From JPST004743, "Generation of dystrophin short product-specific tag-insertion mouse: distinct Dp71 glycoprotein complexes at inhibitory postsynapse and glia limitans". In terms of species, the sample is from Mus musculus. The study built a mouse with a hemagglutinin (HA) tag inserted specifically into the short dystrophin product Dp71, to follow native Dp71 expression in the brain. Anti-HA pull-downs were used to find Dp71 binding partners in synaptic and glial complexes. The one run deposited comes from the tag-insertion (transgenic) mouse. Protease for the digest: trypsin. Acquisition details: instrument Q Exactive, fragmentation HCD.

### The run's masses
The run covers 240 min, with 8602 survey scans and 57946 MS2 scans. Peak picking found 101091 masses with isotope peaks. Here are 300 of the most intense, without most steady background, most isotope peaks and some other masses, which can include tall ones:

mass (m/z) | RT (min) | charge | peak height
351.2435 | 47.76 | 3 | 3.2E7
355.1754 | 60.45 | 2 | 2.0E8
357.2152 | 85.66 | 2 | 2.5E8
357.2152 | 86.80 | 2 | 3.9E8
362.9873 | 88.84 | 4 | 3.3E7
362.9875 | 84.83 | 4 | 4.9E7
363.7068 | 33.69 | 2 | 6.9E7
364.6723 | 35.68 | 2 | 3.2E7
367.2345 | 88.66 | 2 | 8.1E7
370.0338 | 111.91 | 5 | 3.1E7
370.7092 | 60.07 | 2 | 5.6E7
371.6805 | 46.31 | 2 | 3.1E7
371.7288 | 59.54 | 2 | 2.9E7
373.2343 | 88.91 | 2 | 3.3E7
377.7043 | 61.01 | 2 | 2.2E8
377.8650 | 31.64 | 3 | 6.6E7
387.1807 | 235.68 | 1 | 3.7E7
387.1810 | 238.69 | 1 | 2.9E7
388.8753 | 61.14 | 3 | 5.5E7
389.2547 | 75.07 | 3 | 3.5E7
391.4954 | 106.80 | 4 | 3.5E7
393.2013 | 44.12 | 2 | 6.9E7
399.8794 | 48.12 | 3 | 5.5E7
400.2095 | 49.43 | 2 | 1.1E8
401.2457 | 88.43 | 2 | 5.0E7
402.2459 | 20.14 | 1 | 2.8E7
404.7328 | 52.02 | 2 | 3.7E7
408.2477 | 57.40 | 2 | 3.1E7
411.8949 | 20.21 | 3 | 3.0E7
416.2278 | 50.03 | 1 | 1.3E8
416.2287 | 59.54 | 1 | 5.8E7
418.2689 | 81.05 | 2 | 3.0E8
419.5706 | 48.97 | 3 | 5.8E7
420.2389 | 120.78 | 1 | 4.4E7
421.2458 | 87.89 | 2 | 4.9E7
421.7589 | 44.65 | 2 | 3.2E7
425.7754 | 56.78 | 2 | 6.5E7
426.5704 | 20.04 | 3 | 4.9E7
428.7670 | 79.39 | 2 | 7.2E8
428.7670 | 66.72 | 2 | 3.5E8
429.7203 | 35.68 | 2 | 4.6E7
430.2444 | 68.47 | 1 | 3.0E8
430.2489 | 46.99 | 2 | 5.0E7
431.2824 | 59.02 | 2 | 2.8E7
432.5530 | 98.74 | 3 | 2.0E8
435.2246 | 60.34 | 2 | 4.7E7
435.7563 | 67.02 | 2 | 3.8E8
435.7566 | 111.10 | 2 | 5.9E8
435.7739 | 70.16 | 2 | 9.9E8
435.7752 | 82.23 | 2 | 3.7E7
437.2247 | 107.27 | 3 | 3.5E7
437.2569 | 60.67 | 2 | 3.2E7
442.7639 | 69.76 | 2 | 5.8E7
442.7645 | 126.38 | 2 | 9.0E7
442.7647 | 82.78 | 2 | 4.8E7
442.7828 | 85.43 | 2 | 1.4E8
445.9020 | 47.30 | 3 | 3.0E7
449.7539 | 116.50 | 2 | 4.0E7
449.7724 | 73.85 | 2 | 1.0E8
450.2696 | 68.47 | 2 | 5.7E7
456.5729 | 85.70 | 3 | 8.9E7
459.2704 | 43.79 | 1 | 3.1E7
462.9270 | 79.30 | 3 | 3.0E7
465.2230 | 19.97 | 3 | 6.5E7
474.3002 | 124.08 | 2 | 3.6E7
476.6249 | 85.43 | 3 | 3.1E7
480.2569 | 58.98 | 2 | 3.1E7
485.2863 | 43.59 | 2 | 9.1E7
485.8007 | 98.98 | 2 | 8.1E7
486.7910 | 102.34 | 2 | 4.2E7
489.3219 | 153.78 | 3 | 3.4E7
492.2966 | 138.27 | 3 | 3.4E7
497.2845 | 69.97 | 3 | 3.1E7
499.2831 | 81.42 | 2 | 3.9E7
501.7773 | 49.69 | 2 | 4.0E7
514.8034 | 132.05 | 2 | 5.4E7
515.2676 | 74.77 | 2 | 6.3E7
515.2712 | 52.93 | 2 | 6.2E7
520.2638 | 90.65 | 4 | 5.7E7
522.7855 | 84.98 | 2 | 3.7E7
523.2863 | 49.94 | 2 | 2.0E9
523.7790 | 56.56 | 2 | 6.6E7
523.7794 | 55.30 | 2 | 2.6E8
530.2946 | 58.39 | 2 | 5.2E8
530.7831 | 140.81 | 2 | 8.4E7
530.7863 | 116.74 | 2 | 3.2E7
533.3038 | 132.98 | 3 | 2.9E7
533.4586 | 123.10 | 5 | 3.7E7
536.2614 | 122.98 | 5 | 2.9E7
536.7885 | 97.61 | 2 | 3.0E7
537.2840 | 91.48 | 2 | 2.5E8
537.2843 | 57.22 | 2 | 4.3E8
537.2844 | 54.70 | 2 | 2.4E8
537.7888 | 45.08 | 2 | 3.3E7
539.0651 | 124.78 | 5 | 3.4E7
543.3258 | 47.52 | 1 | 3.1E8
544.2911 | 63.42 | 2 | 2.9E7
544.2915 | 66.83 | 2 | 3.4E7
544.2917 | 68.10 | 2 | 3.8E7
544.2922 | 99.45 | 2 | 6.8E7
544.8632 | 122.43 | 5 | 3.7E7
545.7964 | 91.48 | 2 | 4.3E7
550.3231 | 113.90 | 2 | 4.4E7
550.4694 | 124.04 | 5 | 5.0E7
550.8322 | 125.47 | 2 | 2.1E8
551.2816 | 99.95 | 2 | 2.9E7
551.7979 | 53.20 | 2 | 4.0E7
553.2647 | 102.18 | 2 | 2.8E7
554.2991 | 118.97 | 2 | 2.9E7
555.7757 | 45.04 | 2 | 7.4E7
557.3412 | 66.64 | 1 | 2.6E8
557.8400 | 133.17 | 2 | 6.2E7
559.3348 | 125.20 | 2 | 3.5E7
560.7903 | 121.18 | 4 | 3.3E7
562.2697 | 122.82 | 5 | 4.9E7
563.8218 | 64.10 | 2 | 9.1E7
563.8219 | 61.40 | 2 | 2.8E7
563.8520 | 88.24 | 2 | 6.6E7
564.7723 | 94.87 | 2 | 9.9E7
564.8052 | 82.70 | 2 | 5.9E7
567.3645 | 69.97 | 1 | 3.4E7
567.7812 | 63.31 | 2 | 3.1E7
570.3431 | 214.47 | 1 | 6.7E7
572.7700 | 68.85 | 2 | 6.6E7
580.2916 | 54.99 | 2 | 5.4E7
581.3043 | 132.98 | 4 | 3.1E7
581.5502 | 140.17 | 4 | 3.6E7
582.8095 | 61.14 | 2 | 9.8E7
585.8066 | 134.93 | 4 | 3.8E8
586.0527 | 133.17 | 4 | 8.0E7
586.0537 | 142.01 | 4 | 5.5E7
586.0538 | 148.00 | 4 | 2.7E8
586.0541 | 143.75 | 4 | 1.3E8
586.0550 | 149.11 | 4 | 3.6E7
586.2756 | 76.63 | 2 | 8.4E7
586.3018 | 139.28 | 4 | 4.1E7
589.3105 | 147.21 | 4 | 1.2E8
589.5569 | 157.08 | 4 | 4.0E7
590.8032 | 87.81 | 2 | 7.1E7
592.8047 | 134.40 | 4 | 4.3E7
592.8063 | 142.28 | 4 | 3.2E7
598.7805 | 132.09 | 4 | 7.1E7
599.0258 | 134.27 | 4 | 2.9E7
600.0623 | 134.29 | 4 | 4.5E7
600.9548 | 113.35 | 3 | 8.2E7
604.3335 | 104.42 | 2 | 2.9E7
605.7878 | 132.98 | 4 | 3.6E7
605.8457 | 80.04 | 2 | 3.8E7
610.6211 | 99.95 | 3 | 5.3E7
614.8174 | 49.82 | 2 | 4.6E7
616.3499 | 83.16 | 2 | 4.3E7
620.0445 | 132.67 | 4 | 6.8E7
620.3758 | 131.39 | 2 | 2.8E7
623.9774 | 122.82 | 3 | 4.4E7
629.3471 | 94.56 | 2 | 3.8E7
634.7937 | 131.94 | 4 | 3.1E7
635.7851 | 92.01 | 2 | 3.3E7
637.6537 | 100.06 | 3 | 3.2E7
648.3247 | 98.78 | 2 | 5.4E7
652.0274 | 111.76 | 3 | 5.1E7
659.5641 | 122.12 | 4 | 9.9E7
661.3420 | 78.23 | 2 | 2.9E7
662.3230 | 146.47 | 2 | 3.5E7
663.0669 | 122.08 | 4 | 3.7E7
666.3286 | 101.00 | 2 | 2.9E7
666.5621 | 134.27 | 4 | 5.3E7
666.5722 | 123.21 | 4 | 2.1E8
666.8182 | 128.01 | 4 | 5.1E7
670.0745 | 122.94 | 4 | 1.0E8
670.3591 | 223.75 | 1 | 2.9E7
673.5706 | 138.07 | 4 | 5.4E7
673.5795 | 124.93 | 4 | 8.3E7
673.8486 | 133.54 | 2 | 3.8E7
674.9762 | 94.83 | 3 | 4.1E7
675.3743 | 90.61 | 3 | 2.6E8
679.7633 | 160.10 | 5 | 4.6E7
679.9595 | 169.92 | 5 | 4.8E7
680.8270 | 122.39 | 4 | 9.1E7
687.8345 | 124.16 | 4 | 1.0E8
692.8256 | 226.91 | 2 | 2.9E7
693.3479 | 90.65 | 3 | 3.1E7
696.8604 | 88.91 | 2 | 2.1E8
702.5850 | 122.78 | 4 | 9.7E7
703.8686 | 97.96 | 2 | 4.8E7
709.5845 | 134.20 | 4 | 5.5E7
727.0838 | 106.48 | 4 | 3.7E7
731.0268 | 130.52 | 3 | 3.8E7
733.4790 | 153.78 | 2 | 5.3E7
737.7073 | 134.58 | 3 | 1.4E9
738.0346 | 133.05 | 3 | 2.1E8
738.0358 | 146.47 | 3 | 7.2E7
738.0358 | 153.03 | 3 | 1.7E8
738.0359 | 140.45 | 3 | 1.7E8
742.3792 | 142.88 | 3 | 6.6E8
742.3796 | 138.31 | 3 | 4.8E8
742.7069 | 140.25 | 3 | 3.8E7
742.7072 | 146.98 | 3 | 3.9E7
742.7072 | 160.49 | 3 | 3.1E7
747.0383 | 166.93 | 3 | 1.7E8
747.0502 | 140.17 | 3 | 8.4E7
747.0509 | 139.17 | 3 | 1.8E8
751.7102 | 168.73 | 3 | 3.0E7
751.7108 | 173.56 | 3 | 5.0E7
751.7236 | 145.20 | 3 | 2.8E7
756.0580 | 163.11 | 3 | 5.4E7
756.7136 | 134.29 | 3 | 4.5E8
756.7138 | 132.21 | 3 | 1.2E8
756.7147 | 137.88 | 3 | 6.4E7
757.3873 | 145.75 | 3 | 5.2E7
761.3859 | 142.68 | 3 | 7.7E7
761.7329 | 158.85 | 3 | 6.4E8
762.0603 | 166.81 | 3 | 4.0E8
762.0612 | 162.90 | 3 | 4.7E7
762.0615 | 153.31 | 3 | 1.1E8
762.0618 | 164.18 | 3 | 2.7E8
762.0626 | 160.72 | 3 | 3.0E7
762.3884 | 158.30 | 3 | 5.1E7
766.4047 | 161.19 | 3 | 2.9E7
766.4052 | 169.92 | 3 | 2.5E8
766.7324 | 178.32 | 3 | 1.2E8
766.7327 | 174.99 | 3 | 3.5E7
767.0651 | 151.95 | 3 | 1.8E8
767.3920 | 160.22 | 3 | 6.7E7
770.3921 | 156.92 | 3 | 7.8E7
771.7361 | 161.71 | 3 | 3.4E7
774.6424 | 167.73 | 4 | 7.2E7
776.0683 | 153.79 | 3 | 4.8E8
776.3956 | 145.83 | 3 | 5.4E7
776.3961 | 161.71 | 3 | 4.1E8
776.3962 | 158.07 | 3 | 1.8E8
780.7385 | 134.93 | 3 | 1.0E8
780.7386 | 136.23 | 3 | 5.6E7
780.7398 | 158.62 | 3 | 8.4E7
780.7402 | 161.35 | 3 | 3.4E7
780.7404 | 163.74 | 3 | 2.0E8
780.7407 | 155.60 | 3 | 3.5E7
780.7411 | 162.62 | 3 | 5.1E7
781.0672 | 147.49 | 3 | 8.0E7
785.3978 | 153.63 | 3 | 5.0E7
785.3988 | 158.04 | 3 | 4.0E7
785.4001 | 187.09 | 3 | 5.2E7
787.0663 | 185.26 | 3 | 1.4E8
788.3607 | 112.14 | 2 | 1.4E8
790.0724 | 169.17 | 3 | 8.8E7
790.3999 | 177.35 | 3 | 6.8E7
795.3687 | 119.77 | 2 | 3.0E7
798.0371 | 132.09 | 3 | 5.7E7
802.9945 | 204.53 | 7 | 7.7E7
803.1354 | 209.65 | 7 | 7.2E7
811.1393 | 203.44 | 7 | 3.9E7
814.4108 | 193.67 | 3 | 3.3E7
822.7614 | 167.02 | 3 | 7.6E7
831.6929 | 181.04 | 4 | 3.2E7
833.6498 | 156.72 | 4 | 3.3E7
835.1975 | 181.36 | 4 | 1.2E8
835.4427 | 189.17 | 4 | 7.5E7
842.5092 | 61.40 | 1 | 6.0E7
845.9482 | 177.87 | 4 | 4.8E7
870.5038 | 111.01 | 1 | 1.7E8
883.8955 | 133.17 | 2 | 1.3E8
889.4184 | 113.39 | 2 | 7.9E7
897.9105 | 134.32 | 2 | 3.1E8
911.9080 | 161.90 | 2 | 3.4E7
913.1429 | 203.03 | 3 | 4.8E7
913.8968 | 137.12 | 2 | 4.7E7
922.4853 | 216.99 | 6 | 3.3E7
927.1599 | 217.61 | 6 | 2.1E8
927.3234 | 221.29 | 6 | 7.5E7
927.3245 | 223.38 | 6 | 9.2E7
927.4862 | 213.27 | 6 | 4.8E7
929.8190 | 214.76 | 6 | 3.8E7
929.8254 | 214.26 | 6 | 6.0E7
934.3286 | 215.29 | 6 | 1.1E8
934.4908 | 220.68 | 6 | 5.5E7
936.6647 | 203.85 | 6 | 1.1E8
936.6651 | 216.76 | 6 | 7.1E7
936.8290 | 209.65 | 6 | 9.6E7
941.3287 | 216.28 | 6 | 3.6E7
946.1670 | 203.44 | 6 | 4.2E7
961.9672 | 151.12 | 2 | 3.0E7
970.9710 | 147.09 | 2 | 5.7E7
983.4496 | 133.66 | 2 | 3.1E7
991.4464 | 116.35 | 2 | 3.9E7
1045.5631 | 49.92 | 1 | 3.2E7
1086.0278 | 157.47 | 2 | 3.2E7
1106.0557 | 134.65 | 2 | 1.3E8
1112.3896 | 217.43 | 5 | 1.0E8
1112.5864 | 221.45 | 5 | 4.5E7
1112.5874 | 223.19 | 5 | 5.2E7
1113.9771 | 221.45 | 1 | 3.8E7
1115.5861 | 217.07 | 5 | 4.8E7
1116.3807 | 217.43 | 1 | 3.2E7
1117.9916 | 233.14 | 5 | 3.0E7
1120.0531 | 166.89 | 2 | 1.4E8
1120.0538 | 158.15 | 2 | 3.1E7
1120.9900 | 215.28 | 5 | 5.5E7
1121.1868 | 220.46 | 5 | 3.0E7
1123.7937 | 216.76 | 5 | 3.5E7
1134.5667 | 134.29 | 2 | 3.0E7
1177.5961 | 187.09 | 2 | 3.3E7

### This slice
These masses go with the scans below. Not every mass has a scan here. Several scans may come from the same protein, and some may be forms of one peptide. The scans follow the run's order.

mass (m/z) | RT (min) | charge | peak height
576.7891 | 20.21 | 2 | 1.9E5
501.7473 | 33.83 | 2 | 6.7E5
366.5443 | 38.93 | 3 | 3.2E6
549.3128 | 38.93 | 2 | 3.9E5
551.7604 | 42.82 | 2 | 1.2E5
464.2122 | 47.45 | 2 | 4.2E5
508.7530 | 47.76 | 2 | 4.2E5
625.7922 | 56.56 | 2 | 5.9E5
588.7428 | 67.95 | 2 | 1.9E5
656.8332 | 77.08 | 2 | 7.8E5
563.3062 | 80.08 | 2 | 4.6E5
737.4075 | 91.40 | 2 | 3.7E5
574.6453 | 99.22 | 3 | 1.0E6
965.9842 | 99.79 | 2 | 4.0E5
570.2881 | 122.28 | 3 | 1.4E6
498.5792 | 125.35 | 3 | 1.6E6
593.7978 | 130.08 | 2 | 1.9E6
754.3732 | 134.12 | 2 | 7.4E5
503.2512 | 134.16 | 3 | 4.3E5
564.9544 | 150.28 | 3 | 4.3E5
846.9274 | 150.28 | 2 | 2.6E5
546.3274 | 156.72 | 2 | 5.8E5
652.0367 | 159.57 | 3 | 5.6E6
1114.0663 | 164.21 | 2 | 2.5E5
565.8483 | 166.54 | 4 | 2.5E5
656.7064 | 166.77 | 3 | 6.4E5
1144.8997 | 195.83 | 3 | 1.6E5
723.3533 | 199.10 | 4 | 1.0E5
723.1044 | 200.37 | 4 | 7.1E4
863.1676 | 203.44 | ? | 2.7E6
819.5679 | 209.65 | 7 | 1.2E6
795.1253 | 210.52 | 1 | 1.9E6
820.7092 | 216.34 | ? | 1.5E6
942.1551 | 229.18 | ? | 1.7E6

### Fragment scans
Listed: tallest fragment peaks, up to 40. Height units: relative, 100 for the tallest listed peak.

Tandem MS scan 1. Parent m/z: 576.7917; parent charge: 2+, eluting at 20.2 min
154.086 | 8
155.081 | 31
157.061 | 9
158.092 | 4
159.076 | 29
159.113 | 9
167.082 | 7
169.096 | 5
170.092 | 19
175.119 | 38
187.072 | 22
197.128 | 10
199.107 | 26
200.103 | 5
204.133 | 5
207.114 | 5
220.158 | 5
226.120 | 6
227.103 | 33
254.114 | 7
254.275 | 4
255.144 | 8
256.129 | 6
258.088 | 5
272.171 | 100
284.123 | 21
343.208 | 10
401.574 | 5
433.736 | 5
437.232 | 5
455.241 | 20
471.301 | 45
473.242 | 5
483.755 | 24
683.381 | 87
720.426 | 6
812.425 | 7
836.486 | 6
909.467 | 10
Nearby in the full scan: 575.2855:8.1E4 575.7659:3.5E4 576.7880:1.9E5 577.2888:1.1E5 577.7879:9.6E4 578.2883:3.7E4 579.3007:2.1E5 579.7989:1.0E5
Peak annotations:
175.119,y1+ +R
272.171,y2+ +P
343.208,y3+ +A
471.301,y4+ +K
683.381,y6+ +PD
812.425,y7+ +E
909.467,y8+ +P
455.241,y8++
483.755,y9++ +G
187.072,b2+ +DA
158.092,y1-NH3+
255.144,y2-NH3+
159.076,a2+
155.081,int GP
169.096,int AP
199.107,int PE-CO
226.120,int AGP
227.103,int PE
284.123,int GPE
First choice: DAGPEPDKAPR [highly likely, 90%]

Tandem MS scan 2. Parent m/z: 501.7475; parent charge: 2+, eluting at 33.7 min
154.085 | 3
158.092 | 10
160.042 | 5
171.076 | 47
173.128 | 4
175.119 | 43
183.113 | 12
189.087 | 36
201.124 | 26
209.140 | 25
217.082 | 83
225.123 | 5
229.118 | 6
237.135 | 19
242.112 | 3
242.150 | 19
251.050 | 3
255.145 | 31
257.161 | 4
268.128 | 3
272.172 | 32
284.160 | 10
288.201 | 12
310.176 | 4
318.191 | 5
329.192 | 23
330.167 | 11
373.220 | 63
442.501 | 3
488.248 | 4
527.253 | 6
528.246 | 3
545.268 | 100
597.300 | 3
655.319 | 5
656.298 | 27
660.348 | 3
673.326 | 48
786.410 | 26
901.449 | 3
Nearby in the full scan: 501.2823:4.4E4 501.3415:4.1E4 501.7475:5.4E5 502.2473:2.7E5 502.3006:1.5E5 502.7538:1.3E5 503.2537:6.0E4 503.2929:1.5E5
Peak annotations:
175.119,y1+ +R
272.172,y2+ +P
373.220,y3+ +T
488.248,y4+ +D
545.268,y5+ +G
673.326,y6+ +Q
786.410,y7+ +L
217.082,b2+ +TD
330.167,b3+ +L
158.092,y1-NH3+
255.145,y2-NH3+
527.253,y5-H2O+
528.246,y5-NH3+
655.319,y6-H2O+
656.298,y6-NH3+
189.087,a2+
201.124,int DL-CO
229.118,int DL
242.150,int LQ
First choice: TDLQGDTPR [almost certain, 99%]

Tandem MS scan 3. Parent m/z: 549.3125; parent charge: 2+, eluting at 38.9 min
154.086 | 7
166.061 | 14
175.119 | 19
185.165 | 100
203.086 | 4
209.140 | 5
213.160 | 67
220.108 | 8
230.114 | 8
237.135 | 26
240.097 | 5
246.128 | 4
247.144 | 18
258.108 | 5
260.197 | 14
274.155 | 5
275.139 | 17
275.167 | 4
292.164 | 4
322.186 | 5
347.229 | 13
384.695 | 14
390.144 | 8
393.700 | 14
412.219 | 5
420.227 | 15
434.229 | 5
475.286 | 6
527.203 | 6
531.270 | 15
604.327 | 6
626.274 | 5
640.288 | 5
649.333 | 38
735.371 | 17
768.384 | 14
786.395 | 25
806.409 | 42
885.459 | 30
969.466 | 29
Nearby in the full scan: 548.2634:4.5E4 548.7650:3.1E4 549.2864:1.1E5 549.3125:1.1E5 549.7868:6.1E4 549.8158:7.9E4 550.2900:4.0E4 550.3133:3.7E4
Peak annotations:
260.197,y2+ +IK
420.227,y3+ +C[Carbamidomethyl]
649.333,y5+ +TQ
786.395,y6+ +H
393.700,y6++
885.459,y7+ +V
213.160,b2+ +IV
768.384,y6-H2O+
384.695,y6-H2O++
434.229,y7-H2O++
185.165,a2+
209.140,int VH-CO
230.114,int TQ
237.135,int VH
390.144,int TQC[Carbamidomethyl]
527.203,int HTQC[Carbamidomethyl]
First choice: IVVHTQC[Carbamidomethyl]IK [almost certain, 98%]

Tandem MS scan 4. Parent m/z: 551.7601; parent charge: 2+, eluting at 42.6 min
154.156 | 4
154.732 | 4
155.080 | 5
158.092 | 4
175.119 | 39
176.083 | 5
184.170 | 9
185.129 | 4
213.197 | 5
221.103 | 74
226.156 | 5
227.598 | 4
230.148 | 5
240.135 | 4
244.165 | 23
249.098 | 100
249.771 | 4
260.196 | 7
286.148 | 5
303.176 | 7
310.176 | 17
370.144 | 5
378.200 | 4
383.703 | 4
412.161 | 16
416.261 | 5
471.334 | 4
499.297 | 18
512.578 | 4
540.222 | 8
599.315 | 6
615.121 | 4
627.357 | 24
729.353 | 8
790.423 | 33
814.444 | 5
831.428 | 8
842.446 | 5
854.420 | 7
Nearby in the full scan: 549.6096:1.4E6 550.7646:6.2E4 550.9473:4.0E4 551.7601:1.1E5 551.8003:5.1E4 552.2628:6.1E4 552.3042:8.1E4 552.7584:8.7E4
Peak annotations:
175.119,y1+ +R
303.176,y2+ +Q
416.261,y3+ +I
854.420,y6+ +YQM[Oxidation]
249.098,b2+ +[Gln->pyro-Glu]-QH
412.161,b3+ +Y
540.222,b4+ +Q
158.092,y1-NH3+
286.148,y2-NH3+
499.297,y4-CH4SO+
627.357,y5-CH4SO+
790.423,y6-CH4SO+
221.103,a2+
First choice: [Gln->pyro-Glu]-QHYQM[Oxidation]IQR [almost certain, 99%]

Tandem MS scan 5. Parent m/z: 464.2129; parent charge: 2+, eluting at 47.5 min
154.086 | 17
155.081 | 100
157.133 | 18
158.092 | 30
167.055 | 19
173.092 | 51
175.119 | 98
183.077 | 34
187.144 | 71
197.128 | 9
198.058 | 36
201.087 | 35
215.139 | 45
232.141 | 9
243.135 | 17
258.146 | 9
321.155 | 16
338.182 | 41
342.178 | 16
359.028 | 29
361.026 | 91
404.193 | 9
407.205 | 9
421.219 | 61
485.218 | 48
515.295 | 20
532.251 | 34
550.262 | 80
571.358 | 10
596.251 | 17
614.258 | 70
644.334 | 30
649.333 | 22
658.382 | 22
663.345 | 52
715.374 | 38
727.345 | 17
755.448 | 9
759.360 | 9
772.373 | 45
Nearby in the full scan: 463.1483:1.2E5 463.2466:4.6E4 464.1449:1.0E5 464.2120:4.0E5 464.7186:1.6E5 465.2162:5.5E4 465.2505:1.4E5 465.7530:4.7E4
Peak annotations:
175.119,y1+ +R
338.182,y2+ +Y
485.218,y3+ +M[Oxidation]
614.258,y4+ +E
727.345,y5+ +L
201.087,b2+ +EA
158.092,y1-NH3+
321.155,y2-NH3+
421.219,y3-CH4SO+
550.262,y4-CH4SO+
596.251,y4-H2O+
663.345,y5-CH4SO+
183.077,b2-H2O+
173.092,a2+
First choice: EALEM[Oxidation]YR [highly likely, 90%]

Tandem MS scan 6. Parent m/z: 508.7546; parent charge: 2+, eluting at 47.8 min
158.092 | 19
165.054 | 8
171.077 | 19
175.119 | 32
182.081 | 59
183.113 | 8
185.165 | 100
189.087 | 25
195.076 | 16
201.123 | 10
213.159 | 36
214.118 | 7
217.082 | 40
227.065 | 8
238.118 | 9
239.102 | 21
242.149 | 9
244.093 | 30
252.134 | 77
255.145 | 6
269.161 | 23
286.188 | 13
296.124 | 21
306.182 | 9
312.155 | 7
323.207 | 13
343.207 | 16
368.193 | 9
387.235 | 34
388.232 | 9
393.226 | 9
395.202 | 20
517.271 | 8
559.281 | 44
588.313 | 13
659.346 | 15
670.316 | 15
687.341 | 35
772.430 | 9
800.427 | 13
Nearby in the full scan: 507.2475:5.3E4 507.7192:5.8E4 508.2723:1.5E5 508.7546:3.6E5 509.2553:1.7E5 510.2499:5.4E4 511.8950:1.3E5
Compared with scan 2, this peptide measures about 14.01 Da heavier. The peaks in common include that scan's b2+. Shifted by that mass: that scan's y2+ to 286.188, y3+ to 387.235, y5+ to 559.281, y6+ to 687.341, y7+ to 800.427.
Peak annotations:
286.188,y2+ +PR[Methyl]
387.235,y3+ +T
559.281,y5+ +GD
687.341,y6+ +Q
800.427,y7+ +L
217.082,b2+ +TD
269.161,y2-NH3+
670.316,y6-NH3+
312.155,b3-H2O+
189.087,a2+
First choice: TDLQGDTPR[Methyl] [more likely than not, 75%]

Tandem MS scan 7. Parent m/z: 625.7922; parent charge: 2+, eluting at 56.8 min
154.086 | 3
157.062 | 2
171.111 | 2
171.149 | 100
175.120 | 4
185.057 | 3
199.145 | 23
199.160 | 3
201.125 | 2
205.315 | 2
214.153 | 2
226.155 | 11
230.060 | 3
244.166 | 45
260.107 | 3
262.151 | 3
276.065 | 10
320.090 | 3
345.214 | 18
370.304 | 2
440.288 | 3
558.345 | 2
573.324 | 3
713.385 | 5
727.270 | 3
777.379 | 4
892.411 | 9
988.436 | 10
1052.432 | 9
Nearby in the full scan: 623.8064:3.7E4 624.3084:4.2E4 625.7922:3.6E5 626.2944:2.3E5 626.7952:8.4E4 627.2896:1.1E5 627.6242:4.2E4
Peak annotations:
244.166,y2+ +PK
345.214,y3+ +T
573.324,y5+ +DL
777.379,y7+ +GM[Oxidation]
892.411,y8+ +D
1052.432,y9+ +C[Carbamidomethyl]
199.145,b2+ +VV
226.155,y2-H2O+
440.288,y4-H2O+
713.385,y7-CH4SO+
988.436,y9-CH4SO+
171.149,a2+
260.107,int VC[Carbamidomethyl]
276.065,int C[Carbamidomethyl]D
320.090,int DGM[Oxidation]
First choice: VVC[Carbamidomethyl]DGM[Oxidation]DLTPK [almost certain, 99%]

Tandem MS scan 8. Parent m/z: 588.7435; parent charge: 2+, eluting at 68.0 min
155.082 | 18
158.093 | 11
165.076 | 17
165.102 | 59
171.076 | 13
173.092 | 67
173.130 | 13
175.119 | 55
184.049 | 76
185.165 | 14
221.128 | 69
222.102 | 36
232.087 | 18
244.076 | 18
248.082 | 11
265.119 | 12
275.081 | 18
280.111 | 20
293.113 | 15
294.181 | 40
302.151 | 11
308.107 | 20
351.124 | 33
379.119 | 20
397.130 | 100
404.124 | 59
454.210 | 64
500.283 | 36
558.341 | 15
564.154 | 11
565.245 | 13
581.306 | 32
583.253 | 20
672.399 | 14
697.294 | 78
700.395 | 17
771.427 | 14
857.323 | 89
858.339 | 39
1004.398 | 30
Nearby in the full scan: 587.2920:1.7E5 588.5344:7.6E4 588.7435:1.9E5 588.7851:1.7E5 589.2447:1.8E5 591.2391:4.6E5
Peak annotations:
294.181,y2+ +FK
454.210,y3+ +C[Carbamidomethyl]
583.253,y4+ +E
697.294,y5+ +N
857.323,y6+ +C[Carbamidomethyl]
1004.398,y7+ +F
173.092,b2+ +AT
565.245,y4-H2O+
155.082,b2-H2O+
302.151,b3-H2O+
404.124,int C[Carbamidomethyl]NE
564.154,int C[Carbamidomethyl]NEC[Carbamidomethyl]
First choice: ATFC[Carbamidomethyl]NEC[Carbamidomethyl]FK [almost certain, 99%]

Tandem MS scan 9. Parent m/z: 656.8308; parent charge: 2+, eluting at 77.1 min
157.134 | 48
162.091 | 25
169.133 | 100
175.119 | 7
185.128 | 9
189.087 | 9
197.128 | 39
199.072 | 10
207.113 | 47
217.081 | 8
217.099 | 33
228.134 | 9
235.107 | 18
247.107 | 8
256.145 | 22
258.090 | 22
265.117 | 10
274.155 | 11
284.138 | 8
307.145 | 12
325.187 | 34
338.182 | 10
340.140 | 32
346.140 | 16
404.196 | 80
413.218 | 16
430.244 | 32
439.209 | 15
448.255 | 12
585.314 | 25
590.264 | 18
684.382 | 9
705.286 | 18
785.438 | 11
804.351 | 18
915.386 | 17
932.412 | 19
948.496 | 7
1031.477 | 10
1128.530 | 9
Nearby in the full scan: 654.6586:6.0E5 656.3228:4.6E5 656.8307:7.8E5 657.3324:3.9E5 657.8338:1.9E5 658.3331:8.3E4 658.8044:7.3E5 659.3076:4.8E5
Peak annotations:
307.145,y2+ +C[Carbamidomethyl]K
404.196,y3+ +P
590.264,y5+ +GE
705.286,y6+ +D
804.351,y7+ +V
932.412,y8+ +Q
1031.477,y9+ +V
1128.530,y10+ +P
185.128,b2+ +AI
915.386,y8-NH3+
157.134,a2+
325.187,int PVQ
First choice: AIPVQVDGEPC[Carbamidomethyl]K [almost certain, 99%]

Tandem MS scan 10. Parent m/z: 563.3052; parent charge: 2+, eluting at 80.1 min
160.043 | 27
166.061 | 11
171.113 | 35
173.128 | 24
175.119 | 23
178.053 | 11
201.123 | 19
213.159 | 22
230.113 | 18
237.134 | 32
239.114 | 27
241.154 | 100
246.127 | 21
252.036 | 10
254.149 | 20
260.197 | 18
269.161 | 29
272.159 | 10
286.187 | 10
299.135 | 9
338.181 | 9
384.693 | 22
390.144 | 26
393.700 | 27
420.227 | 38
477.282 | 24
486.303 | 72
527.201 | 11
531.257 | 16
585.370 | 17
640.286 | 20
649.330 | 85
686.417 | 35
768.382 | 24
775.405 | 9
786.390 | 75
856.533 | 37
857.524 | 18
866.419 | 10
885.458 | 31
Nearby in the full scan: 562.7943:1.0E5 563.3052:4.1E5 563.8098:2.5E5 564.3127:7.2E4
Compared with scan 3, this peptide measures about 27.99 Da heavier. Shared peaks include that scan's y2+, y3+, y5+, y6+, y6++ and y7+.
Peak annotations:
260.197,y2+ +IK
420.227,y3+ +C[Carbamidomethyl]
649.330,y5+ +TQ
786.390,y6+ +H
393.700,y6++
885.458,y7+ +V
241.154,b2+ +[Formyl]-IV
477.282,b4+ +VH
866.419,b7+ +TQC[Carbamidomethyl]
531.257,y4-NH3+
768.382,y6-H2O+
384.693,y6-H2O++
213.159,a2+
230.113,int TQ
237.134,int VH
239.114,int HT
338.181,int VHT
390.144,int TQC[Carbamidomethyl]
527.201,int HTQC[Carbamidomethyl]
First choice: [Formyl]-IVVHTQC[Carbamidomethyl]IK [highly likely, 85%]

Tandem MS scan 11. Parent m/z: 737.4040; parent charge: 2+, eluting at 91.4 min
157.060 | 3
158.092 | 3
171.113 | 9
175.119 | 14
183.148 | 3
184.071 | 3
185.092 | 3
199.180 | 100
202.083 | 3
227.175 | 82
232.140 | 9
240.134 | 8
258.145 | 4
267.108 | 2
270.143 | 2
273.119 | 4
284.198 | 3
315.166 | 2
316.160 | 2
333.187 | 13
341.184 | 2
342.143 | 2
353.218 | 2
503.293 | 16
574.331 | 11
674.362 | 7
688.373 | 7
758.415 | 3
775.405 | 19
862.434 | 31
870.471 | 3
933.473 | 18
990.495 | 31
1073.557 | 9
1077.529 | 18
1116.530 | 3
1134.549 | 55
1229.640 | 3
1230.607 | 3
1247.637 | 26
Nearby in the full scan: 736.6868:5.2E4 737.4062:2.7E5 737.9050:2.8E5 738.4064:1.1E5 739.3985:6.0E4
Peak annotations:
175.119,y1+ +R
232.140,y2+ +G
333.187,y3+ +T
503.293,y5+ +GL
574.331,y6+ +A
688.373,y7+ +N
775.405,y8+ +S
862.434,y9+ +S
933.473,y10+ +A
990.495,y11+ +G
1077.529,y12+ +S
1134.549,y13+ +G
1247.637,y14+ +L
227.175,b2+ +IL
158.092,y1-NH3+
316.160,y3-NH3+
1116.530,y13-H2O+
1230.607,y14-NH3+
199.180,a2+
171.113,int LG
184.071,int SN-H2O
202.083,int SN
240.134,int LGS-H2O
258.145,int LGS
273.119,int SNA
284.198,int LLG
315.166,int LGSG
First choice: ILLGSGASSNAGLTGR [almost certain, 99%]

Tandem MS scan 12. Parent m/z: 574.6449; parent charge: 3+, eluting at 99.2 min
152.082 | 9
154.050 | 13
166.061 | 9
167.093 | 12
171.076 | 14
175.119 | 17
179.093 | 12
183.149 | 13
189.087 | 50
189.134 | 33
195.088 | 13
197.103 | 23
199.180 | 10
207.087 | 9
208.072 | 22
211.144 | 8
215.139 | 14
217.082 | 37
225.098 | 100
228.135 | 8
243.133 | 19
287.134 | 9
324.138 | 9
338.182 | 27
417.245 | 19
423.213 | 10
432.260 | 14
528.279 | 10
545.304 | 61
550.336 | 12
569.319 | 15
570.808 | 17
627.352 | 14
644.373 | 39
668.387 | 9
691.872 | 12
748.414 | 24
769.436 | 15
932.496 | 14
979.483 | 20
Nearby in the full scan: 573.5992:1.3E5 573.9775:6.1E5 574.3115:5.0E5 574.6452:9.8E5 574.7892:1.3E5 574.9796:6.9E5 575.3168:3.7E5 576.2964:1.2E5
Peak annotations:
175.119,y1+ +R
417.245,y3+ +LD[Methyl]
545.304,y4+ +Q
644.373,y5+ +V
550.336,b5+
979.483,b9+
287.134,y2-NH3+
528.279,y4-NH3+
627.352,y5-NH3+
199.180,a2+
338.182,int LSH
First choice: ILSHVEEGNVVQLD[Methyl]R [less likely, 25%] or ILSHVEEGNVVQLDR[Methyl] [less likely, 15%]
Localization is not certain.

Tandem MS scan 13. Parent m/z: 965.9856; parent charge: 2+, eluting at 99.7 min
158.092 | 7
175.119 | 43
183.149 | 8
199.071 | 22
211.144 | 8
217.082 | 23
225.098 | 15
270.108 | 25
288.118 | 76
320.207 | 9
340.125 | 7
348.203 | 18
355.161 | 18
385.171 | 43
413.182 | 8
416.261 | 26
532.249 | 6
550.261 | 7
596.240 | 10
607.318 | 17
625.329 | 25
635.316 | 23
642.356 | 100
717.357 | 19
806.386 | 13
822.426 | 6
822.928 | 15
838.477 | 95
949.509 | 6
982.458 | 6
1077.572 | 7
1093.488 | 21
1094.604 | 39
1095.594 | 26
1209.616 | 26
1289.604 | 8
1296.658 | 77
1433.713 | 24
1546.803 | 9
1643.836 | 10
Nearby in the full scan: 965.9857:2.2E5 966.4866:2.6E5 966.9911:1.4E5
Peak annotations:
175.119,y1+ +R
416.261,y3+ +QL
642.356,y5+ +PE
838.477,y7+ +PV
1094.604,y9+ +QQ
1209.616,y10+ +D
1296.658,y11+ +S
1433.713,y12+ +H
717.357,y12++
1546.803,y13+ +L
1643.836,y14+ +P
822.426,y14++
217.082,b2+ +[Formyl]-ST
288.118,b3+ +A
385.171,b4+ +P
635.316,b6+ +LH
1093.488,b10+
1289.604,b12+ +PV
158.092,y1-NH3+
625.329,y5-NH3+
949.509,y8-NH3+
1077.572,y9-NH3+
199.071,b2-H2O+
270.108,b3-H2O+
607.318,a6+
183.149,int PL-CO
211.144,int PL
225.098,int HS
340.125,int HSD
348.203,int PLH
355.161,int PEQ
550.261,int PLHSD
First choice: [Formyl]-STAPLHSDQQPVPEQLR [highly likely, 85%]

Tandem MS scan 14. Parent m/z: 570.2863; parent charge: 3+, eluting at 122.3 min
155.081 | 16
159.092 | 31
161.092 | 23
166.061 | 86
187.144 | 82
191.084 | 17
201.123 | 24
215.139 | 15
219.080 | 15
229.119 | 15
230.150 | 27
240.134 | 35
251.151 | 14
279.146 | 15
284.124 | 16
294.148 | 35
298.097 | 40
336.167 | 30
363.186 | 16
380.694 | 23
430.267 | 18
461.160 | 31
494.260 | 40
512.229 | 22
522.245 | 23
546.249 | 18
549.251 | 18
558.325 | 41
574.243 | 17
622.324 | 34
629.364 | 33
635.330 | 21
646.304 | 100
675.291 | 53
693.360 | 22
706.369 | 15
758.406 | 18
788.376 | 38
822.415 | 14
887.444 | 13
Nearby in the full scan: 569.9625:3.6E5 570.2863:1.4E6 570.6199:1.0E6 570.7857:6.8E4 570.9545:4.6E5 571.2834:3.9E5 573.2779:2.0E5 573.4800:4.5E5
Peak annotations:
294.148,y2+ +M[Oxidation]K
494.260,y4+ +SL
622.324,y6+ +GA
693.360,y7+ +A
215.139,b2+ +TI
512.229,b4+ +C[Carbamidomethyl]H
675.291,b5+ +Y
788.376,b6+ +I
887.444,b7+ +V
230.150,y2-CH4SO+
430.267,y4-CH4SO+
558.325,y6-CH4SO+
629.364,y7-CH4SO+
758.406,y8-CH4SO+
187.144,a2+
461.160,int C[Carbamidomethyl]HY
574.243,int IC[Carbamidomethyl]HY
First choice: TIC[Carbamidomethyl]HYIVEAGASLM[Oxidation]K [almost certain, 99%]

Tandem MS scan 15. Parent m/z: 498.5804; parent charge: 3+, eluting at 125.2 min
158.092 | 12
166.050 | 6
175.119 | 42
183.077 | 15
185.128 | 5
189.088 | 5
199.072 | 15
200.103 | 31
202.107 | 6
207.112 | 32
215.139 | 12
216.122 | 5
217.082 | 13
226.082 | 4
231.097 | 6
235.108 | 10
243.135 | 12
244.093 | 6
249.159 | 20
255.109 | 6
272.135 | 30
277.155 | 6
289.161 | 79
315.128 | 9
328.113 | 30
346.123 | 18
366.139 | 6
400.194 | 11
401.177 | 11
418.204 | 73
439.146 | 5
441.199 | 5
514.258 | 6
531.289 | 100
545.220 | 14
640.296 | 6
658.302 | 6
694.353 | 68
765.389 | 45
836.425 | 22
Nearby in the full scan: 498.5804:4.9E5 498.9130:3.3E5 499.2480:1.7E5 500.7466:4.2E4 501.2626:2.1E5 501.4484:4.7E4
Peak annotations:
175.119,y1+ +R
289.161,y2+ +N
418.204,y3+ +E
531.289,y4+ +L
694.353,y5+ +Y
765.389,y6+ +A
836.425,y7+ +A
200.103,b2+ +AQ
315.128,b3+ +D
545.220,b5+ +TE
658.302,b6+ +L
158.092,y1-NH3+
272.135,y2-NH3+
400.194,y3-H2O+
401.177,y3-NH3+
514.258,y4-NH3+
183.077,b2-NH3+
640.296,b6-H2O+
185.128,int LA
189.088,int DT-CO
199.072,int DT-H2O
207.112,int AY-CO
215.139,int EL-CO
217.082,int DT
231.097,int TE
235.108,int AY
243.135,int EL
244.093,int QD
249.159,int YL-CO
277.155,int YL
328.113,int DTE-H2O
346.123,int DTE
First choice: AQDTELAAYLENR [almost certain, 99%]

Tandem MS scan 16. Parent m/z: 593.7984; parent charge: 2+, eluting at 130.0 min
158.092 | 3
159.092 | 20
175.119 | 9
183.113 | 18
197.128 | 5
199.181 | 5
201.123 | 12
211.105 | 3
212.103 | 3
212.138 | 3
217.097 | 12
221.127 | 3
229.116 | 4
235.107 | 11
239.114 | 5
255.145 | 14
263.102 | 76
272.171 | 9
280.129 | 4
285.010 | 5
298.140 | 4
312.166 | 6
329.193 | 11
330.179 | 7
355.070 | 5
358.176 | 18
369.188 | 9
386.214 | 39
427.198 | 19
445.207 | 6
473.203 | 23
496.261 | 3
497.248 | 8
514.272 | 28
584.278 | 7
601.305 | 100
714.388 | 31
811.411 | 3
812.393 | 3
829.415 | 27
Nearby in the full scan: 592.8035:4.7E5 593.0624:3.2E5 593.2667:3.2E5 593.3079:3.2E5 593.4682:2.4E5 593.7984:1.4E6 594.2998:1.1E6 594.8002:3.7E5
Peak annotations:
175.119,y1+ +R
272.171,y2+ +P
329.193,y3+ +G
386.214,y4+ +G
514.272,y5+ +Q
601.305,y6+ +S
714.388,y7+ +L
829.415,y8+ +D
211.105,b2+ +[Gln->pyro-Glu]-QV
358.176,b3+ +F
473.203,b4+ +D
158.092,y1-NH3+
255.145,y2-NH3+
312.166,y3-NH3+
369.188,y4-NH3+
497.248,y5-NH3+
584.278,y6-NH3+
811.411,y8-H2O+
812.393,y8-NH3+
183.113,a2+
330.179,a3+
445.207,a4+
201.123,int LS
212.103,int GGP
229.116,int DL
235.107,int FD-CO
263.102,int FD
First choice: [Gln->pyro-Glu]-QVFDLSQGGPR [almost certain, 99%]

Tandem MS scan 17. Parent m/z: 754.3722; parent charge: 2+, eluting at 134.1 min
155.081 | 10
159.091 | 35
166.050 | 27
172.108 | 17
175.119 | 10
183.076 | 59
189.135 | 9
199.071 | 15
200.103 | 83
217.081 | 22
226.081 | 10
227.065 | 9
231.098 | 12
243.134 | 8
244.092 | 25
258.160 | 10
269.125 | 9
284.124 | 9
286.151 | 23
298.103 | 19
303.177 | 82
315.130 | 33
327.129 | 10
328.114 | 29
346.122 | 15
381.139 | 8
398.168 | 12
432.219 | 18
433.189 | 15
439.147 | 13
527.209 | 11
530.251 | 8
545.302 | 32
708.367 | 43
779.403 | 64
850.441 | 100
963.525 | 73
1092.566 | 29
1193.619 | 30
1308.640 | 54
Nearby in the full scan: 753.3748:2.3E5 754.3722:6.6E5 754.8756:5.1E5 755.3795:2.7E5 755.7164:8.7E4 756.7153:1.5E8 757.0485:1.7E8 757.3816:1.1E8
Against scan 15, this peptide measures about 14.01 Da heavier. The peaks in common include scan 15's b2+ and b3+. Moved by the same mass: scan 15's y1+ to 189.135, y2+ to 303.177, y3+ to 432.219, y4+ to 545.302, y5+ to 708.367.
Peak annotations:
189.135,y1+ +R[Methyl]
303.177,y2+ +N
432.219,y3+ +E
545.302,y4+ +L
708.367,y5+ +Y
779.403,y6+ +A
850.441,y7+ +A
963.525,y8+ +L
1092.566,y9+ +E
1193.619,y10+ +T
1308.640,y11+ +D
200.103,b2+ +AQ
315.130,b3+ +D
286.151,y2-NH3+
183.076,b2-NH3+
298.103,b3-NH3+
398.168,b4-H2O+
527.209,b5-H2O+
172.108,a2+
199.071,int DT-H2O
217.081,int DT
231.098,int TE
243.134,int EL
244.092,int QD
328.114,int DTE-H2O
346.122,int DTE
First choice: AQDTELAAYLENR[Methyl] [highly likely, 90%]

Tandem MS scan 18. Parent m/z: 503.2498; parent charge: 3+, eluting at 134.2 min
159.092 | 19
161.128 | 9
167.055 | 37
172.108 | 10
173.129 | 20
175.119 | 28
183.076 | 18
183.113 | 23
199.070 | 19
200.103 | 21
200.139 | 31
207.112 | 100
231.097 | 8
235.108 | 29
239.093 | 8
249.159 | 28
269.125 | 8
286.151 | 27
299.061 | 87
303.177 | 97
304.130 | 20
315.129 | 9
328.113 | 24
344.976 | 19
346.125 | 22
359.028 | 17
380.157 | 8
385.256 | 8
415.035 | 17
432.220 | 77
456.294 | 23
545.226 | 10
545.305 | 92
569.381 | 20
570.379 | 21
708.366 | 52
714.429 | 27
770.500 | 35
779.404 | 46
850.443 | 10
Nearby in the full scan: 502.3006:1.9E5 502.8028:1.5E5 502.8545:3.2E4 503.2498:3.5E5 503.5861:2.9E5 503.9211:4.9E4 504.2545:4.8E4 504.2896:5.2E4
Same neutral mass as scan 17, in a different charge state and at about the same time. The peaks in common include that scan's b2+, b3+, y2+, y3+, y4+, y5+, y6+ and y7+.
Peak annotations:
303.177,y2+ +NR[Methyl]
432.220,y3+ +E
545.305,y4+ +L
708.366,y5+ +Y
779.404,y6+ +A
850.443,y7+ +A
200.103,b2+ +AQ
315.129,b3+ +D
545.226,b5+ +TE
286.151,y2-NH3+
183.076,b2-NH3+
172.108,a2+
328.113,int DTE-H2O
346.125,int DTE
First choice: AQDTELAAYLENR[Methyl] [highly likely, 85%]

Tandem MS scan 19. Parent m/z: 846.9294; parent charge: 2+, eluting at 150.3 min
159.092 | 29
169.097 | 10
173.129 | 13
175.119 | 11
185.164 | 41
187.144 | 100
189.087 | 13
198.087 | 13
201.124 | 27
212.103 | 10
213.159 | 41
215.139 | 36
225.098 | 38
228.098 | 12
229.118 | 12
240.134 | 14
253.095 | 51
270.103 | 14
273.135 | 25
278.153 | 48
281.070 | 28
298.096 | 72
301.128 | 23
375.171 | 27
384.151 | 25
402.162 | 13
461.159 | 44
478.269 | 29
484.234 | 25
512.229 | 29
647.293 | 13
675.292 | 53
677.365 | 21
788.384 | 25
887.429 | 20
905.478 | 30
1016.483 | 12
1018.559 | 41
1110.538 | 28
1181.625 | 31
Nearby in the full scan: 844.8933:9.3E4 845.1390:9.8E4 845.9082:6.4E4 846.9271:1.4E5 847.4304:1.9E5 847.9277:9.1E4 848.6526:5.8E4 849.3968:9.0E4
Compared with scan 14, this peptide measures about 15.99 Da lighter. The peaks in common include scan 14's b2+, b4+, b5+ and b6+. Moved by the same mass: scan 14's y2+ to 278.153, y4+ to 478.269, y7+ to 677.365.
Peak annotations:
278.153,y2+ +MK
478.269,y4+ +SL
677.365,y7+ +AGA
905.478,y9+ +VE
1018.559,y10+ +I
1181.625,y11+ +Y
215.139,b2+ +TI
375.171,b3+ +C[Carbamidomethyl]
512.229,b4+ +H
675.292,b5+ +Y
788.384,b6+ +I
1016.483,b8+ +VE
187.144,a2+
484.234,a4+
647.293,a5+
173.129,int SL-CO
185.164,int IV-CO
201.124,int SL
213.159,int IV
229.118,int VE
270.103,int C[Carbamidomethyl]H-CO
273.135,int HY-CO
298.096,int C[Carbamidomethyl]H
301.128,int HY
461.159,int C[Carbamidomethyl]HY
First choice: TIC[Carbamidomethyl]HYIVEAGASLMK [almost certain, 99%]

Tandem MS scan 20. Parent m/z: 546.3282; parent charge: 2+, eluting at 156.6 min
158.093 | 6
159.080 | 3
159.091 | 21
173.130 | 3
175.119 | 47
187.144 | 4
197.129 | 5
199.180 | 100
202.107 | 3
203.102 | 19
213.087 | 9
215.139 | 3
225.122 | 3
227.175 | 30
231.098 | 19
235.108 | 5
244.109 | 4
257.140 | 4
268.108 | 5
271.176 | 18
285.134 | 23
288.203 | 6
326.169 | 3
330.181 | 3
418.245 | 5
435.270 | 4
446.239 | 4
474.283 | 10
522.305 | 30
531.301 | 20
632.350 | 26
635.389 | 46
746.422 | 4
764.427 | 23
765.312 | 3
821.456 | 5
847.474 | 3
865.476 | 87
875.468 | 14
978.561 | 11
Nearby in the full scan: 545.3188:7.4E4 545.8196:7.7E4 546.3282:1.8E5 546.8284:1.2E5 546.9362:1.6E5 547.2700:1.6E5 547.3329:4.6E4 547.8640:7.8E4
Peak annotations:
175.119,y1+ +R
288.203,y2+ +L
435.270,y3+ +F
522.305,y4+ +S
635.389,y5+ +L
764.427,y6+ +E
865.476,y7+ +T
978.561,y8+ +L
227.175,b2+ +LL
158.093,y1-NH3+
271.176,y2-NH3+
418.245,y3-NH3+
746.422,y6-H2O+
847.474,y7-H2O+
199.180,a2+
187.144,int LT-CO
197.129,int LT-H2O
203.102,int TE-CO
213.087,int TE-H2O
215.139,int LT
231.098,int TE
235.108,int SF
First choice: LLTELSFLR [almost certain, 99%]

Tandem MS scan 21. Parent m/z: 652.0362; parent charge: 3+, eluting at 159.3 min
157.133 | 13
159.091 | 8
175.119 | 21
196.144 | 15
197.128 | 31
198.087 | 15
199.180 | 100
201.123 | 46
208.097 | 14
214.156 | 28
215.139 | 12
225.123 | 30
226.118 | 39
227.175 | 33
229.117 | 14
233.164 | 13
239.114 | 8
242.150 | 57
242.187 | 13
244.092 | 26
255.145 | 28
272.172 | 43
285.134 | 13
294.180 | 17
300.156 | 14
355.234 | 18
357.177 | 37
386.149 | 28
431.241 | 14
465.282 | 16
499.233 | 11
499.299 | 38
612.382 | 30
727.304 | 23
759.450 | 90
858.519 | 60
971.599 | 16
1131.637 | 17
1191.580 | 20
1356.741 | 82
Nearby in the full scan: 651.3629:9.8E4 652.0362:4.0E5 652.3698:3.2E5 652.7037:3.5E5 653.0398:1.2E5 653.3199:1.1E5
Peak annotations:
175.119,y1+ +R
272.172,y2+ +P
499.299,y4+ +NI
612.382,y5+ +L
759.450,y6+ +F
858.519,y7+ +V
971.599,y8+ +I
1131.637,y9+ +C[Carbamidomethyl]
1356.741,y11+ +PQ
242.150,b2+ +IQ
357.177,b3+ +D
255.145,y2-NH3+
225.123,b2-NH3+
214.156,a2+
201.123,int DL-CO
226.118,int PQ
229.117,int DL
242.187,int LK
244.092,int QD
386.149,int PQC[Carbamidomethyl]
499.233,int PQC[Carbamidomethyl]I
First choice: IQDLKPQC[Carbamidomethyl]IVFLNIPR [almost certain, 99%]

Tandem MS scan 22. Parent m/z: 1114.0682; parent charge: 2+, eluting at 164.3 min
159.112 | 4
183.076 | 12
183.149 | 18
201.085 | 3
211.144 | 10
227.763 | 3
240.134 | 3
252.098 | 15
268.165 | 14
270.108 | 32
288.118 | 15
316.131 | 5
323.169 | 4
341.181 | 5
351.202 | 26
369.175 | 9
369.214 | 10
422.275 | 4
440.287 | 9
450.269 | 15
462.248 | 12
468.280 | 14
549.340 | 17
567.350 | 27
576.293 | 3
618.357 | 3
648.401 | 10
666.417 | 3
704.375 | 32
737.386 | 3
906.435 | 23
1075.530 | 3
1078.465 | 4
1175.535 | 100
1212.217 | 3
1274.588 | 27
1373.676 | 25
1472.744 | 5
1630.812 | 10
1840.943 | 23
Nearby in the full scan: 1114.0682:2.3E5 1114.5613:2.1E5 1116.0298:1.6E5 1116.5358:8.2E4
Peak annotations:
462.248,y3+ +LC[Carbamidomethyl]R[Methyl]
704.375,y5+ +LE
906.435,y7+ +SD
1078.465,y9+ +GD
1175.535,y10+ +P
1274.588,y11+ +V
1373.676,y12+ +V
1472.744,y13+ +V
1630.812,y15+ +GT
1840.943,y17+ +PL
201.085,b2+ +EA
288.118,b3+ +S
183.076,b2-H2O+
270.108,b3-H2O+
369.175,b4-H2O+
737.386,b8-H2O+
183.149,int PL-CO
211.144,int PL
268.165,int PLG
369.214,int PLGT
468.280,int PLGTV
567.350,int PLGTVV
First choice: EASVPLGTVVVPGDSDLELC[Carbamidomethyl]R[Methyl] [highly likely, 85%]

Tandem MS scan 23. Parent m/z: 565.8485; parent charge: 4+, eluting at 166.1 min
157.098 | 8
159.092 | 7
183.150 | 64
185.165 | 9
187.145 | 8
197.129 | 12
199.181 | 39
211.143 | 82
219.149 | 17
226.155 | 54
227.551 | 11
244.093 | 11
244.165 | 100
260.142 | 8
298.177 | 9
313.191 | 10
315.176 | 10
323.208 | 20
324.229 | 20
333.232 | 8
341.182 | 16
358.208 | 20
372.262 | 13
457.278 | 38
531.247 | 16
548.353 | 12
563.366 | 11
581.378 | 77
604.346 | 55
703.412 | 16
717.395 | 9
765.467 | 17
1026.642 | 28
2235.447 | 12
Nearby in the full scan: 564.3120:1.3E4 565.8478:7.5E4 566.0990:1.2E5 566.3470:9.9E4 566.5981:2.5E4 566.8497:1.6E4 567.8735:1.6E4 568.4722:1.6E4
Peak annotations:
244.165,y2+ +PK
358.208,y3+ +N
457.278,y4+ +V
604.346,y5+ +F
703.412,y6+ +V
1026.642,y9+ +PLL
581.378,b5+
765.467,b7+ +PS
226.155,y2-H2O+
341.182,y3-NH3+
563.366,b5-H2O+
199.181,a2+
183.150,int PL-CO
211.143,int PL
260.142,int MK
298.177,int SPL
324.229,int PLL
First choice: IIRPTPSPLMKPLLVFVNPK [highly likely, 90%]

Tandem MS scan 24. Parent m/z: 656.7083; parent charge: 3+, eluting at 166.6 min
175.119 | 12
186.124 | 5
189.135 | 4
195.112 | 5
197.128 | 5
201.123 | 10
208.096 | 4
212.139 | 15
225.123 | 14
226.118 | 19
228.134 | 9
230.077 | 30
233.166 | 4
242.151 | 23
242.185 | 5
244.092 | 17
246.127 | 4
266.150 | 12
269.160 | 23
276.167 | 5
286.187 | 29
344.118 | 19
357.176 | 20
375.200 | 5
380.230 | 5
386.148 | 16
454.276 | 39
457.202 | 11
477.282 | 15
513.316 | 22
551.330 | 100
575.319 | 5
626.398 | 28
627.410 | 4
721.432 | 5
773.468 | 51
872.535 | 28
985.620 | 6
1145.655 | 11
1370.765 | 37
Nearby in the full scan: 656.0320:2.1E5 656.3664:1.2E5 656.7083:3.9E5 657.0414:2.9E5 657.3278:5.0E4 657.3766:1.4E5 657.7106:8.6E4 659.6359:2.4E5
Against scan 21, the neutral mass is about 14.02 Da heavier. Recurring here: scan 21's b2+ and b3+. Shifted by that mass: scan 21's y1+ to 189.135, y2+ to 286.187, y4+ to 513.316, y5+ to 626.398, y6+ to 773.468.
Peak annotations:
189.135,y1+ +R[Methyl]
286.187,y2+ +P
513.316,y4+ +NI
626.398,y5+ +L
773.468,y6+ +F
872.535,y7+ +V
985.620,y8+ +I
1145.655,y9+ +C[Carbamidomethyl]
1370.765,y11+ +PQ
242.151,b2+ +IQ
357.176,b3+ +D
269.160,y2-NH3+
225.123,b2-NH3+
226.118,int PQ
228.134,int LN
242.185,int LK
244.092,int QD
375.200,int FLN
386.148,int PQC[Carbamidomethyl]
First choice: IQDLKPQC[Carbamidomethyl]IVFLNIPR[Methyl] [highly likely, 90%]

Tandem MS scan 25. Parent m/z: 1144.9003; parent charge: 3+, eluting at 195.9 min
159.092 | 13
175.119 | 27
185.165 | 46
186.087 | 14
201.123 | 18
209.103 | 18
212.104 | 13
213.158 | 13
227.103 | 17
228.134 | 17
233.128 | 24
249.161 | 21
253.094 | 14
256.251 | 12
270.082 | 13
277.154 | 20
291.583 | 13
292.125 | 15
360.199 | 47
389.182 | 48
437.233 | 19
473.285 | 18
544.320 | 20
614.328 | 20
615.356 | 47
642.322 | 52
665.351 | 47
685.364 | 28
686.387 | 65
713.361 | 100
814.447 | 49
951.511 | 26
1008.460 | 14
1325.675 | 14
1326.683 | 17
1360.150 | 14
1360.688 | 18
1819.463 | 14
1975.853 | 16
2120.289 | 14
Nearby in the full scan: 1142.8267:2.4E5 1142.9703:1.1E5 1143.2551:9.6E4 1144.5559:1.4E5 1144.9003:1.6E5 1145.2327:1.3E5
Peak annotations:
175.119,y1+ +R
360.199,y3+ +GQ
473.285,y4+ +L
544.320,y5+ +A
615.356,y6+ +A
814.447,y8+ +QA
951.511,y9+ +H
1325.675,y12+ +TC[Carbamidomethyl]L
1360.150,y25++
277.154,b2+ +YL
642.322,b5+ +LDH
713.361,b6+ +A
249.161,a2+
614.328,a5+
685.364,a6+
186.087,int GQ
209.103,int HA
227.103,int PE
253.094,int DH
665.351,int PPEILD
1326.683,y12+ M+1
First choice: YLLDHAPPEILDAVEEN[Deamidated]GETC[Carbamidomethyl]LHQAAALGQR as its M+1 isotope [about even, 60%] or YLLDHAPPEILDAVEENGETC[Carbamidomethyl]LHQAAALGQR as its M+2 isotope [less likely, 30%]
A deamidated peptide is hard to tell from a heavier isotope of the unmodified one.

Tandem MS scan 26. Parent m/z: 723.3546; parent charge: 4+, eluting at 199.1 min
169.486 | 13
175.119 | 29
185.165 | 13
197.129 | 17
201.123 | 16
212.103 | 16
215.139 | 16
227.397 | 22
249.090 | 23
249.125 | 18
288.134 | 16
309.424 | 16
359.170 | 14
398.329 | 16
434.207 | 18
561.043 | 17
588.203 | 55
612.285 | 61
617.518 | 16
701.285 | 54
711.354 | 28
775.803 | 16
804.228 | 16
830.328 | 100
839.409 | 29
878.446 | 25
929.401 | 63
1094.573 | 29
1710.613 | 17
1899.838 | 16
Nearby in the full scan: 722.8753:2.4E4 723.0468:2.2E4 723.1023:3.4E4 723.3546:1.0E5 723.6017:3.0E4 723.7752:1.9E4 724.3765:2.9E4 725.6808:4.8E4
Peak annotations:
175.119,y1+ +R
612.285,y6+
711.354,y7+ +V
839.409,y8+ +Q
1094.573,y11+ +AAL
588.203,b5+
701.285,b6+ +L
830.328,b7+ +E
929.401,b8+ +V
201.123,int SL
249.090,int TM[Oxidation]
249.125,int FT
First choice: HDDGYLEVIGFTM[Oxidation]TSLAALQVGGHGER as its M+1 isotope [highly likely, 90%]

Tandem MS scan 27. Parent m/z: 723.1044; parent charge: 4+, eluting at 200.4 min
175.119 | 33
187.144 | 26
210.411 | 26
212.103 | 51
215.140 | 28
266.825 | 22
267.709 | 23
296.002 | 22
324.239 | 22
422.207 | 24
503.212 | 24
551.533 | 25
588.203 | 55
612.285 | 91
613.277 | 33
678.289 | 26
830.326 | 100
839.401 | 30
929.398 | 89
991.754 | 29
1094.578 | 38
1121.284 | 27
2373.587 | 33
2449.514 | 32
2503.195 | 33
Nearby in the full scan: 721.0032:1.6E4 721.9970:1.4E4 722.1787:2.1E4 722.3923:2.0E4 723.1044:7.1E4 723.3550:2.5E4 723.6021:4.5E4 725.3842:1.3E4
Peak annotations:
175.119,y1+ +R
612.285,y6+
839.401,y8+ +QV
1094.578,y11+ +AAL
588.203,b5+
830.326,b7+ +LE
929.398,b8+ +V
First choice: HDDGYLEVIGFTM[Oxidation]TSLAALQVGGHGER [highly likely, 90%]

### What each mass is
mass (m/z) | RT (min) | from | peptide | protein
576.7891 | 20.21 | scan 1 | DAGPEPDKAPR | Dgkz
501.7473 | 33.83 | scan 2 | TDLQGDTPR | Dgkz
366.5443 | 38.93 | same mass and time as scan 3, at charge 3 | IVVHTQC[Carbamidomethyl]IK | Dgkz
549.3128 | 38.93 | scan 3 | IVVHTQC[Carbamidomethyl]IK | Dgkz
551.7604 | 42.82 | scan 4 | [Gln->pyro-Glu]-QHYQM[Oxidation]IQR | Dgkz
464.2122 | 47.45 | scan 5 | EALEM[Oxidation]YR | Dgkz
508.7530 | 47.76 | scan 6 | TDLQGDTPR[Methyl] (uncertain) | Dgkz, if the peptide is right
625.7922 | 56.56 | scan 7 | VVC[Carbamidomethyl]DGM[Oxidation]DLTPK | Dgkz
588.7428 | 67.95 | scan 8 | ATFC[Carbamidomethyl]NEC[Carbamidomethyl]FK | Trim46
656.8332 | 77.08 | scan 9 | AIPVQVDGEPC[Carbamidomethyl]K | Dgkz
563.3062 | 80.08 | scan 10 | [Formyl]-IVVHTQC[Carbamidomethyl]IK | Dgkz
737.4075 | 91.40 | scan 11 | ILLGSGASSNAGLTGR | Trim46
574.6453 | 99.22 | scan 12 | ILSHVEEGNVVQLD[Methyl]R (only a guess) | Dgkz, if the peptide is right
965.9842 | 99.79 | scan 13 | [Formyl]-STAPLHSDQQPVPEQLR | Dgkz
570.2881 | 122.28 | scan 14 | TIC[Carbamidomethyl]HYIVEAGASLM[Oxidation]K | Dgkz
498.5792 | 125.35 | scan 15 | AQDTELAAYLENR | Dgkz
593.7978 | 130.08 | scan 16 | [Gln->pyro-Glu]-QVFDLSQGGPR | Dgkz
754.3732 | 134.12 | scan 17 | AQDTELAAYLENR[Methyl] | Dgkz
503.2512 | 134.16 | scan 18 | AQDTELAAYLENR[Methyl] | Dgkz
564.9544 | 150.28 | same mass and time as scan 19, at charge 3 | TIC[Carbamidomethyl]HYIVEAGASLMK | Dgkz
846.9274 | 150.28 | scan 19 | TIC[Carbamidomethyl]HYIVEAGASLMK | Dgkz
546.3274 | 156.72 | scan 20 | LLTELSFLR | Trim46
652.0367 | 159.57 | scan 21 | IQDLKPQC[Carbamidomethyl]IVFLNIPR | Dgkz
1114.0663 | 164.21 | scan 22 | EASVPLGTVVVPGDSDLELC[Carbamidomethyl]R[Methyl] | Dgkz
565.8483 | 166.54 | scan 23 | IIRPTPSPLMKPLLVFVNPK | Dgkz
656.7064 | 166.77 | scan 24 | IQDLKPQC[Carbamidomethyl]IVFLNIPR[Methyl] | Dgkz
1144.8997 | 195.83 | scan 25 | YLLDHAPPEILDAVEEN[Deamidated]GETC[Carbamidomethyl]LHQAAALGQR as its M+1 isotope (uncertain) | Dgkz
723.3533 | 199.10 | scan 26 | HDDGYLEVIGFTM[Oxidation]TSLAALQVGGHGER as its M+1 isotope | Dgkz
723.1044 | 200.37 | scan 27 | HDDGYLEVIGFTM[Oxidation]TSLAALQVGGHGER | Dgkz
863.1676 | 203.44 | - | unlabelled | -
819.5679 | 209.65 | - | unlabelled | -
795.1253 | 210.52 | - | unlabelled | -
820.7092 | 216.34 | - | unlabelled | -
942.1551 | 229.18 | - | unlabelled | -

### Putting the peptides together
- Scans 1, 2, 3, 4, 5, 7, 9, 10, 13, 14, 15, 16, 17, 18, 19, 21, 22, 23, 24, 25, 26 and 27: 16 peptides of Diacylglycerol kinase zeta (Dgkz, Q80UP3). These scans cover residues 28-38, 136-144, 285-304, 325-342, 507-533, 555-581, 595-606, 630-646, 669-689, 842-896 and 902-922 of its 929 residues. Scans 6 and 12 may belong here too.
- Scans 8, 11 and 20: 3 peptides of Tripartite motif-containing protein 46 (Trim46, Q7TNM2). These scans cover residues 191-199, 420-428 and 661-676 of its 759 residues.